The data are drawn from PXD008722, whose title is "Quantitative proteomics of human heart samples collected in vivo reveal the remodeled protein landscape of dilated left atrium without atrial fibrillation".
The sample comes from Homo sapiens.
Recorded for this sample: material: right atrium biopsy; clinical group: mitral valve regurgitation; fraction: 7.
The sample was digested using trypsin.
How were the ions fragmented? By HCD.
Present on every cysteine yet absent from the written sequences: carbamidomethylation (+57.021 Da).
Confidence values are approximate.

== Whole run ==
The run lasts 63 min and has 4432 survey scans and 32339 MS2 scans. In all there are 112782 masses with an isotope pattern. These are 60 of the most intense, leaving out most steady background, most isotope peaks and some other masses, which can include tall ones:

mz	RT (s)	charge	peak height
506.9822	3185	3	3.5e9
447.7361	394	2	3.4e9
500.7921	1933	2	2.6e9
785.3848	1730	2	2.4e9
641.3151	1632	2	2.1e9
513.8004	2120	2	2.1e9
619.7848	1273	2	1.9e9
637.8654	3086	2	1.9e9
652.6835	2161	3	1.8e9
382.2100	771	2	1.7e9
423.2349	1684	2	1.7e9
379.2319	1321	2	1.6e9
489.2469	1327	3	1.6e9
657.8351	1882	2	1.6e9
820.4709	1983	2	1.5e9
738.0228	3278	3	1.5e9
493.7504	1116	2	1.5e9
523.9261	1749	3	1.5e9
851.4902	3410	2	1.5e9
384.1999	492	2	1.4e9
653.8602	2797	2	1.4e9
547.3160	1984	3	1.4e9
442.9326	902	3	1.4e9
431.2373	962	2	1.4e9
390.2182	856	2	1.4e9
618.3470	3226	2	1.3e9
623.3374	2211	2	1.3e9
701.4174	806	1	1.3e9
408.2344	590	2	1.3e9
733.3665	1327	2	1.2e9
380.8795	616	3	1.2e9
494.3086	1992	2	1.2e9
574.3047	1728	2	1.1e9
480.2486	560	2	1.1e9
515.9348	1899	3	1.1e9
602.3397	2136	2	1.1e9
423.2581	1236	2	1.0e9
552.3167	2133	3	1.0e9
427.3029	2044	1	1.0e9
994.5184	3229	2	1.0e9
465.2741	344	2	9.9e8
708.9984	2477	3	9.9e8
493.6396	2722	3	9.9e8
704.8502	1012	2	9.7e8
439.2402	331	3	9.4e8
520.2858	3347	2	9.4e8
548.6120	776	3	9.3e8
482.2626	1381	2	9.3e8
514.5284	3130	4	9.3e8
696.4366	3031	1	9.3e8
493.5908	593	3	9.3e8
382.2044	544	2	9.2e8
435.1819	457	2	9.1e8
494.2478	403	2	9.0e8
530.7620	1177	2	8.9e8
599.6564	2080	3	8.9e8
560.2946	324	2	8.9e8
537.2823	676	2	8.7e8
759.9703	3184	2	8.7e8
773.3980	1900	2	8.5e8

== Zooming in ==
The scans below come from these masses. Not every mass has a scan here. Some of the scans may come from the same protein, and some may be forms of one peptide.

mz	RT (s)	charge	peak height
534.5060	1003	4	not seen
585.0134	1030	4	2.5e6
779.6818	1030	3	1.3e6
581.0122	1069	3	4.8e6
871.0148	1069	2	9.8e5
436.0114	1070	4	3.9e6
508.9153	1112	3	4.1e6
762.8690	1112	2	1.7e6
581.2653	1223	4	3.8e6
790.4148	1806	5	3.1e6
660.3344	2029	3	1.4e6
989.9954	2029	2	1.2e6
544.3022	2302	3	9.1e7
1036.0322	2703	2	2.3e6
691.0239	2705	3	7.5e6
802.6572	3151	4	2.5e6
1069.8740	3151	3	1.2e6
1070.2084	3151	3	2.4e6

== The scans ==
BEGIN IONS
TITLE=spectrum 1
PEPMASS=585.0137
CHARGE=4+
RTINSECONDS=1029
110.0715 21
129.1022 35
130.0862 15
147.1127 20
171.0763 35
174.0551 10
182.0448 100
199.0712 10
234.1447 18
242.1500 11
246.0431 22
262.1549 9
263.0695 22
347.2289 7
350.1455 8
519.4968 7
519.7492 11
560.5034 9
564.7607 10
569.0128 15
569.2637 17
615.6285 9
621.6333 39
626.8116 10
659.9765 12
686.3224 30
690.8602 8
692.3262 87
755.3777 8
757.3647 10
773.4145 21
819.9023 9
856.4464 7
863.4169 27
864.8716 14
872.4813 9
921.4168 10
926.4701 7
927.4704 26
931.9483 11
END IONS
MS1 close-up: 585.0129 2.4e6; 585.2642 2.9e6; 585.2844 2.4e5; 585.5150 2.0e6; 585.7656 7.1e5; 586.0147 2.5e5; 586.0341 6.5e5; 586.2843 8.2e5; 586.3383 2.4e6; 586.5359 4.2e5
Identified fragments: 110.0715 is imm(H) | 129.1022 is y1-H2O | 130.0862 is y1-NH3 | 147.1127 is y1 | 199.0712 is b2-CH4SO | 234.1447 is y2 | 263.0695 is b2 | 347.2289 is y3 | 350.1455 is internal PDH | 519.4968 is y17++++ | 519.7492 is y17++++ 13C | 569.0128 is p-CH4SO++++ | 569.2637 is p-CH4SO++++ 13C | 621.6333 is y15+++ | 626.8116 is y10++ | 659.9765 is y16+++ | 690.8602 is y11++ | 692.3262 is y17+++ | 755.3777 is y12++ | 819.9023 is y13++ | 863.4169 is y14++ | 931.9483 is y15++
Matches:
1. DM(ox)PDHSEEKEQFRESELSK	99%
Source protein: Cardiomyopathy-associated protein 5 (CMYA5, Q8N3K9)

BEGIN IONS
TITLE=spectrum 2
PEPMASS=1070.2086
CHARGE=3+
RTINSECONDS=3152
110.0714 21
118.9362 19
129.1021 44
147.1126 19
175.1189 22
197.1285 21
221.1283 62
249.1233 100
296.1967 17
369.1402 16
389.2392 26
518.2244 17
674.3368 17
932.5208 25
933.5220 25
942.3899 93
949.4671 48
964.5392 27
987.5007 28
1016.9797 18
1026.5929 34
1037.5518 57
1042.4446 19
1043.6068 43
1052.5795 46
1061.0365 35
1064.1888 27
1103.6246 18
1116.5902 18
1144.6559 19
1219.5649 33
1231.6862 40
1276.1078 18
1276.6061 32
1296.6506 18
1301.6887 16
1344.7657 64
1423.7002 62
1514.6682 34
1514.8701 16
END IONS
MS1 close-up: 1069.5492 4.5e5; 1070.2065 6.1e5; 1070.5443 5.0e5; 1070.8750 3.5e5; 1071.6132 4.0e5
Identified fragments: 110.0714 is imm(H) | 129.1021 is y1-H2O | 147.1126 is y1 | 221.1283 is a2 | 249.1233 is b2 | 296.1967 is internal PVV | 389.2392 is y3 | 949.4671 is y25+++ | 1064.1888 is p-NH3+++ | 1116.5902 is y10 | 1219.5649 is y21++ | 1276.1078 is y22++ | 1276.6061 is y22++ 13C | 1423.7002 is y25++
Matches:
1. TFLPVVLSCHDEIENHSLSQEGNLVLEK as its M+1 isotope	90%
Source protein: Cardiomyopathy-associated protein 5 (CMYA5, Q8N3K9)

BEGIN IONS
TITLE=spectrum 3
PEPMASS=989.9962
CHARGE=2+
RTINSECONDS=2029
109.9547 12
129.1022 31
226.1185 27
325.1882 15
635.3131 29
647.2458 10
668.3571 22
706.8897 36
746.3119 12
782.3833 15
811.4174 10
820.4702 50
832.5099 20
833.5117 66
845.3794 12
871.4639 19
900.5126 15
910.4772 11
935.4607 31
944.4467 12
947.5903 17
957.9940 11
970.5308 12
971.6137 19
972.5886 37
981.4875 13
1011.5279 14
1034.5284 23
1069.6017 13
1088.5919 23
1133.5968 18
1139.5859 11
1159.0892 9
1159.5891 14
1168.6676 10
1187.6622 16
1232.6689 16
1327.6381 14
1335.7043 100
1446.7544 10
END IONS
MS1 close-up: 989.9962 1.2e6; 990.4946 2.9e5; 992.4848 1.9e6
Identified fragments: 325.1882 is internal QPV | 635.3131 is y5 | 668.3571 is y11++ | 782.3833 is y6 | 811.4174 is y14++ | 910.4772 is y7 | 981.4875 is p-NH3++ | 1011.5279 is y8 | 1139.5859 is y9 | 1335.7043 is y11
Matches:
1. EDLSAQPVQTKFPAYER	90%
Source protein: Tight junction protein 1 (TJP1, Q07157)

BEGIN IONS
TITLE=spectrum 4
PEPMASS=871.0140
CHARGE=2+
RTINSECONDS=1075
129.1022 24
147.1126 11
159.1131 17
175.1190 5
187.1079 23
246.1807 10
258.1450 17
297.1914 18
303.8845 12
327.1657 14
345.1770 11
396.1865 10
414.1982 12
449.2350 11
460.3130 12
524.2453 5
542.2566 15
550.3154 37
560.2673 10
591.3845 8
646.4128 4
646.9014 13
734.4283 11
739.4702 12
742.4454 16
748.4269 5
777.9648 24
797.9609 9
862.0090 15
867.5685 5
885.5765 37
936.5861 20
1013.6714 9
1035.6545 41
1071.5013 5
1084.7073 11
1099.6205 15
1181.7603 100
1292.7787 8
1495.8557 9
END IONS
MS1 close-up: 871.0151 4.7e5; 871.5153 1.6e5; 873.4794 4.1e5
Identified fragments: 129.1022 is y1-H2O | 147.1126 is y1 | 159.1131 is a2 | 187.1079 is b2 | 246.1807 is y2 | 258.1450 is b3 | 297.1914 is internal PAK | 327.1657 is b4-H2O | 345.1770 is b4 | 414.1982 is b5-H2O | 460.3130 is y4 | 542.2566 is b6-H2O | 560.2673 is b6 | 591.3845 is y11++ | 646.4128 is y12-H2O++ | 646.9014 is y12-NH3++ | 742.4454 is y14++ | 748.4269 is b15++ | 777.9648 is y15++ | 797.9609 is b16++ | 862.0090 is p-H2O++ | 867.5685 is y8-H2O | 885.5765 is y8 | 1013.6714 is y9 | 1084.7073 is y10 | 1181.7603 is y11 | 1495.8557 is b15
Matches:
1. SVASSQPAKPTKVTLVK	99%
Source protein: Tight junction protein 1 (TJP1, Q07157)

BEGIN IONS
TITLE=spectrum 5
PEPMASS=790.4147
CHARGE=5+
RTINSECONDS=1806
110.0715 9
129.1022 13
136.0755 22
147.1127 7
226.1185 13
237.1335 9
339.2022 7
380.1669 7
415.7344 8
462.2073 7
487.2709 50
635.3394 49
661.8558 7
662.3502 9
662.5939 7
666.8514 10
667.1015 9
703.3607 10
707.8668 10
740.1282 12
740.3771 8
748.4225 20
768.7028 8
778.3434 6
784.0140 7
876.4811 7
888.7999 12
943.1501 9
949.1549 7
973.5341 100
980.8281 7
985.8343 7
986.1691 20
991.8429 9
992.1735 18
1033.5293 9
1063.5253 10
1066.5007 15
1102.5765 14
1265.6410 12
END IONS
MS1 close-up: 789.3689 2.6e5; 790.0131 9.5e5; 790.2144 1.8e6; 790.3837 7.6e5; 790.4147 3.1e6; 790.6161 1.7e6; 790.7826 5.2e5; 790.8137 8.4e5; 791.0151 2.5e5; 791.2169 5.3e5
Identified fragments: 110.0715 is imm(H) | 129.1022 is y1-H2O | 136.0755 is imm(Y) | 147.1127 is y1 | 226.1185 is internal QP | 237.1335 is internal HV | 339.2022 is internal PQL | 380.1669 is b3 | 415.7344 is b7-H2O++ | 462.2073 is b4-NH3 | 487.2709 is y8++ | 635.3394 is y5 | 661.8558 is b12-NH3++ | 748.4225 is y6 | 876.4811 is y7 | 973.5341 is y8 | 991.8429 is b26+++ | 992.1735 is b26+++ 13C | 1033.5293 is y27+++ | 1102.5765 is y9 | 1265.6410 is y10
Matches:
1. QNHVLKQPAVSHPGHRPDKEPNLTYEPQLPYVEK as its M+2 isotope	90%
Source protein: Tight junction protein 1 (TJP1, Q07157)

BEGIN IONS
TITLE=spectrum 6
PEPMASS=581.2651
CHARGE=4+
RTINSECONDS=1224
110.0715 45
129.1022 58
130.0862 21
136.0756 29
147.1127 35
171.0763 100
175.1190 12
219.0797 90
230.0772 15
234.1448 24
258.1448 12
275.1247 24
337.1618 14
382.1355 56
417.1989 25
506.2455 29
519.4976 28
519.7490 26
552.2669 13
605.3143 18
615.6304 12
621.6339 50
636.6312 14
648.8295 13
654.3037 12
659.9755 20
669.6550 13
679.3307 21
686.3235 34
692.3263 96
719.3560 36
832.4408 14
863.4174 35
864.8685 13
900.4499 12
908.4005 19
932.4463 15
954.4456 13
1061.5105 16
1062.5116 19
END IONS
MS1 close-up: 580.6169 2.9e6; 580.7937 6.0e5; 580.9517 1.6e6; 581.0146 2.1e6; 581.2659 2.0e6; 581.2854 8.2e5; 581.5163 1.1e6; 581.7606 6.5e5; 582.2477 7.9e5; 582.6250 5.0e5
Identified fragments: 110.0715 is imm(H) | 129.1022 is y1-H2O | 130.0862 is y1-NH3 | 147.1127 is y1 | 219.0797 is a2 | 234.1448 is y2 | 417.1989 is internal SELS | 519.4976 is y17++++ | 519.7490 is y17++++ 13C | 621.6339 is y15+++ | 659.9755 is y16+++ | 692.3263 is y17+++ | 863.4174 is y14++
Matches:
1. DMPDHSEEKEQFRESELSK as its M+1 isotope	90%
Source protein: Cardiomyopathy-associated protein 5 (CMYA5, Q8N3K9)

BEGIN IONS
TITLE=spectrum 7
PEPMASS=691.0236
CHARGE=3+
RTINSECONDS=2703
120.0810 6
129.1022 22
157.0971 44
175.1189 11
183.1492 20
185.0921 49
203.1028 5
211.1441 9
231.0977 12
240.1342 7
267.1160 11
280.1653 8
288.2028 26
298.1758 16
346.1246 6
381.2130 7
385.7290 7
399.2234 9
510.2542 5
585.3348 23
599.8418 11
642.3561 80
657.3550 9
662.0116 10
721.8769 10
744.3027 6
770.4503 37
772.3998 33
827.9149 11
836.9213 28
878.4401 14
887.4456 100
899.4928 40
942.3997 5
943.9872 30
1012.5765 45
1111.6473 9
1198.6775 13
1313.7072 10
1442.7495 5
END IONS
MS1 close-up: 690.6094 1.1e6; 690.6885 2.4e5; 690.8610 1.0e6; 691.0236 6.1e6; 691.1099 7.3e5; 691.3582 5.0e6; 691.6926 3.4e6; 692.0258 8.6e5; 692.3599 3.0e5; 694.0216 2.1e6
Identified fragments: 157.0971 is a2 | 175.1189 is y1 | 183.1492 is internal PI-CO | 185.0921 is b2 | 203.1028 is internal TE-CO | 211.1441 is internal PI | 231.0977 is internal TE | 280.1653 is b3-H2O | 288.2028 is y2 | 298.1758 is b3 | 346.1246 is internal TED | 381.2130 is b4-H2O | 385.7290 is y7++ | 399.2234 is b4 | 510.2542 is b5-H2O | 585.3348 is y5 | 599.8418 is y11++ | 642.3561 is y6 | 657.3550 is y12++ | 662.0116 is y18+++ | 721.8769 is y13++ | 770.4503 is y7 | 772.3998 is y14++ | 827.9149 is b16++ | 836.9213 is y15++ | 878.4401 is y16-H2O++ | 887.4456 is y16++ | 899.4928 is y8 | 942.3997 is b9-H2O | 943.9872 is y17++ | 1012.5765 is y9 | 1111.6473 is y10 | 1198.6775 is y11 | 1313.7072 is y12 | 1442.7495 is y13
Matches:
1. SPITETEDSVLEKGPAELR	99%
Source protein: Cardiomyopathy-associated protein 5 (CMYA5, Q8N3K9)

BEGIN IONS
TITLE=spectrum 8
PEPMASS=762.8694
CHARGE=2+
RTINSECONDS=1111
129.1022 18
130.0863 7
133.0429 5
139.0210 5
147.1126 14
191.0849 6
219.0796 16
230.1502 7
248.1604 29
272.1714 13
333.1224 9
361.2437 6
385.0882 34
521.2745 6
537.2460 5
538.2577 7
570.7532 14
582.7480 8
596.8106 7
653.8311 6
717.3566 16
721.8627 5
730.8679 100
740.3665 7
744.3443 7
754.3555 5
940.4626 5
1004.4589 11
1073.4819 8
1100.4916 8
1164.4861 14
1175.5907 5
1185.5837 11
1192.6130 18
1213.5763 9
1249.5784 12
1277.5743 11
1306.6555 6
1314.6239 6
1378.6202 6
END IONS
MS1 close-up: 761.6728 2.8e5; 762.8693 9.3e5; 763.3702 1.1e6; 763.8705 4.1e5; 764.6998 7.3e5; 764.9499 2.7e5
Identified fragments: 129.1022 is y1-H2O | 130.0863 is y1-NH3 | 133.0429 is imm(C(cam)) | 147.1126 is y1 | 191.0849 is a2 | 219.0796 is b2 | 230.1502 is y2-H2O | 248.1604 is y2 | 333.1224 is b3 | 361.2437 is y3 | 521.2745 is y4 | 582.7480 is b10++ | 596.8106 is y10++ | 653.8311 is y11++ | 730.8679 is p-CH4SO++ | 744.3443 is b7 | 754.3555 is p-NH3++ | 940.4626 is b9-CH4SO | 1004.4589 is b9 | 1100.4916 is b10-CH4SO | 1164.4861 is b10 | 1175.5907 is y10-NH3 | 1192.6130 is y10 | 1213.5763 is b11-CH4SO | 1249.5784 is a11 | 1277.5743 is b11 | 1306.6555 is y11 | 1314.6239 is b12-CH4SO | 1378.6202 is b12
Matches:
1. M(ox)ANPARSPYCITK	99%
Source protein: D-beta-hydroxybutyrate dehydrogenase, mitochondrial (BDH1, Q02338)

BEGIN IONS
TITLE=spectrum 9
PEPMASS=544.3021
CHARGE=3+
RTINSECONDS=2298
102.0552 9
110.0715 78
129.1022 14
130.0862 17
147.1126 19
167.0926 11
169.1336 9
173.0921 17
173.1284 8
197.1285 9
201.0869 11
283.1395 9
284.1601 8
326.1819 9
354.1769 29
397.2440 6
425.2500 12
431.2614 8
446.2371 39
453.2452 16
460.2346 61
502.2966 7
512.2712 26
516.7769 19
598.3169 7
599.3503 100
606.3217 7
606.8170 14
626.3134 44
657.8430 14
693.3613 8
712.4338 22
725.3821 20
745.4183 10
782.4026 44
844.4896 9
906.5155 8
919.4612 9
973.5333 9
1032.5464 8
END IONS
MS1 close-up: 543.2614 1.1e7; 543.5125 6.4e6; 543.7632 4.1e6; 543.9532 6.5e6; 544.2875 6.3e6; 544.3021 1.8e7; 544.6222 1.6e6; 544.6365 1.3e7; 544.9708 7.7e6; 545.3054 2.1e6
Identified fragments: no assignments
Matches: no confident match

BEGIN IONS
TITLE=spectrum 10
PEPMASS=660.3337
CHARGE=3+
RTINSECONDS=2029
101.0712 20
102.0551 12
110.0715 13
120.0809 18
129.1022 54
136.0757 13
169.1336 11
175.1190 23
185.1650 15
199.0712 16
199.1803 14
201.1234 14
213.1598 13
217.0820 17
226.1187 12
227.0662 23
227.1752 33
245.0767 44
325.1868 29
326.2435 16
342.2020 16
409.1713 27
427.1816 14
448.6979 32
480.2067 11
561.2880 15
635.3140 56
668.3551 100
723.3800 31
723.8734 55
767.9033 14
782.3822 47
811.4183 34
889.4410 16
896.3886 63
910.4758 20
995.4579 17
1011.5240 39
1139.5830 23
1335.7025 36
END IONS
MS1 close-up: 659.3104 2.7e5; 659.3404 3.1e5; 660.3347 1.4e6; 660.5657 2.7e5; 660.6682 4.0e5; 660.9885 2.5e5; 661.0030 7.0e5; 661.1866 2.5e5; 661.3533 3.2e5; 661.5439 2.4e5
Same neutral mass as scan 3, in a different charge state and at about the same time. The peaks in common include that scan's y5, y6, y7, y8, y9, y11, y11++ and y14++.
Identified fragments: 101.0712 is imm(Q) | 102.0551 is a1 | 120.0809 is imm(F) | 136.0757 is imm(Y) | 175.1190 is y1 | 201.1234 is internal LS | 217.0820 is a2 | 226.1187 is internal QP | 227.0662 is b2-H2O | 245.0767 is b2 | 325.1868 is internal QPV | 427.1816 is b4-H2O | 561.2880 is y9-H2O++ | 635.3140 is y5 | 668.3551 is y11++ | 723.3800 is y12-H2O++ | 723.8734 is y12-NH3++ | 767.9033 is y13++ | 782.3822 is y6 | 811.4183 is y14++ | 910.4758 is y7 | 1011.5240 is y8 | 1139.5830 is y9 | 1335.7025 is y11
Matches:
1. EDLSAQPVQTKFPAYER	99%
Source protein: Tight junction protein 1 (TJP1, Q07157)

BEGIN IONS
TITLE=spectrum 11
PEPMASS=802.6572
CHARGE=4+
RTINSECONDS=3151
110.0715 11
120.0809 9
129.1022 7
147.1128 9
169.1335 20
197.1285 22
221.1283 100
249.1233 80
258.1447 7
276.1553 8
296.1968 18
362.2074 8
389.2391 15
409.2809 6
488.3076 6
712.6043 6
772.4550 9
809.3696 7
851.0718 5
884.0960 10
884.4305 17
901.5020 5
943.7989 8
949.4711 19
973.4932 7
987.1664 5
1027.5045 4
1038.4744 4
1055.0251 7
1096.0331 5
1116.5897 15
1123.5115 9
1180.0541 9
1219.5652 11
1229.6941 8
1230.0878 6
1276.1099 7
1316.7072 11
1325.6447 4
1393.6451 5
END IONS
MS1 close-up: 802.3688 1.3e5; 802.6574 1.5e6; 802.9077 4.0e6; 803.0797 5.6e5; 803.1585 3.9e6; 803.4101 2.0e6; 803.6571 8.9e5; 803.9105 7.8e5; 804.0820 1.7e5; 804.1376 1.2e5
Identified fragments: 110.0715 is imm(H) | 120.0809 is imm(F) | 129.1022 is y1-H2O | 147.1128 is y1 | 169.1335 is internal PV-CO | 197.1285 is internal PV | 221.1283 is a2 | 249.1233 is b2 | 258.1447 is y2-H2O | 276.1553 is y2 | 296.1968 is internal PVV | 362.2074 is b3 | 389.2391 is y3 | 409.2809 is internal LPVV | 488.3076 is y4 | 772.4550 is y7 | 851.0718 is y22+++ | 884.0960 is y23+++ | 884.4305 is y23+++ 13C | 901.5020 is y8 | 949.4711 is y25+++ | 987.1664 is y26+++ | 1027.5045 is y18++ | 1096.0331 is y19++ | 1116.5897 is y10 | 1219.5652 is y21++ | 1276.1099 is y22++ | 1316.7072 is y12 | 1325.6447 is y23++
Matches:
1. TFLPVVLSCHDEIENHSLSQEGNLVLEK	99%
Source protein: Cardiomyopathy-associated protein 5 (CMYA5, Q8N3K9)

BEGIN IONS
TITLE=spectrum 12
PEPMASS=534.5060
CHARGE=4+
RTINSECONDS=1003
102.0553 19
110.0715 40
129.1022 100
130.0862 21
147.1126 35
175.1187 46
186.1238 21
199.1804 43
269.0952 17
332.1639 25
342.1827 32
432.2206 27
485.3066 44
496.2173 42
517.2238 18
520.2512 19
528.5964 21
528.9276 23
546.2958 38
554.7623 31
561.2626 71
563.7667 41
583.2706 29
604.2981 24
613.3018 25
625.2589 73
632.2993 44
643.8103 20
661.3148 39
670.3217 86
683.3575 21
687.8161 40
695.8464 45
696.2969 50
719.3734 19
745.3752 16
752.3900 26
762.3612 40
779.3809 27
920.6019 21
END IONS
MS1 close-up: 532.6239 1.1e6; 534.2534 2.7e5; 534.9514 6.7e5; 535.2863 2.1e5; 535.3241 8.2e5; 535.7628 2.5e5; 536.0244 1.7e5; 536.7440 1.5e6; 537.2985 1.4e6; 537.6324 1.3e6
Identified fragments: 102.0553 is imm(E) | 110.0715 is imm(H) | 175.1187 is y1 | 432.2206 is y4-CH4SO | 496.2173 is y4 | 520.2512 is b8++ | 554.7623 is b9-H2O++ | 561.2626 is y5-CH4SO | 563.7667 is b9++ | 604.2981 is b10-H2O++ | 613.3018 is b10++ | 625.2589 is y5 | 632.2993 is y6-CH4SO | 661.3148 is b11-H2O++ | 670.3217 is b11++ | 696.2969 is y6 | 779.3809 is b6
Matches:
1. KQQEHQPYSVNVAESM(ox)SR as its M+1 isotope	99%
Source protein: Cardiomyopathy-associated protein 5 (CMYA5, Q8N3K9)

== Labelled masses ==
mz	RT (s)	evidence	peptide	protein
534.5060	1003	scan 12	KQQEHQPYSVNVAESM(ox)SR as its M+1 isotope	CMYA5
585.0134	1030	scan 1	DM(ox)PDHSEEKEQFRESELSK	CMYA5
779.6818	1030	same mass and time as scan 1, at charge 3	DM(ox)PDHSEEKEQFRESELSK	CMYA5
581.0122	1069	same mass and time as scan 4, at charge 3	SVASSQPAKPTKVTLVK	TJP1
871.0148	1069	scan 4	SVASSQPAKPTKVTLVK	TJP1
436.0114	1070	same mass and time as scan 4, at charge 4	SVASSQPAKPTKVTLVK	TJP1
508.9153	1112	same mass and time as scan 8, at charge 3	M(ox)ANPARSPYCITK	BDH1
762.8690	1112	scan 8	M(ox)ANPARSPYCITK	BDH1
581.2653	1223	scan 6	DMPDHSEEKEQFRESELSK as its M+1 isotope	CMYA5
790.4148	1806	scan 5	QNHVLKQPAVSHPGHRPDKEPNLTYEPQLPYVEK as its M+2 isotope	TJP1
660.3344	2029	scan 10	EDLSAQPVQTKFPAYER	TJP1
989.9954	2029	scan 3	EDLSAQPVQTKFPAYER	TJP1
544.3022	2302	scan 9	unknown	-
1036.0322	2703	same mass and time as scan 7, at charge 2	SPITETEDSVLEKGPAELR	CMYA5
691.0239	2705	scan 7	SPITETEDSVLEKGPAELR	CMYA5
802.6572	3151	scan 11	TFLPVVLSCHDEIENHSLSQEGNLVLEK	CMYA5
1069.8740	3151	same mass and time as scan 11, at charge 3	TFLPVVLSCHDEIENHSLSQEGNLVLEK	CMYA5
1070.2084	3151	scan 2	TFLPVVLSCHDEIENHSLSQEGNLVLEK as its M+1 isotope	CMYA5

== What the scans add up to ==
- Scans 1, 2, 6, 7, 11 and 12: 4 peptides of Cardiomyopathy-associated protein 5 (CMYA5, Q8N3K9). These scans cover residues 1659-1677, 2553-2570, 2665-2683 and 2722-2749 of its 4069 residues.
- Scans 3, 4, 5 and 10: 3 peptides of Tight junction protein 1 (TJP1, Q07157). These scans cover residues 175-191, 619-635 and 1015-1048 of its 1748 residues.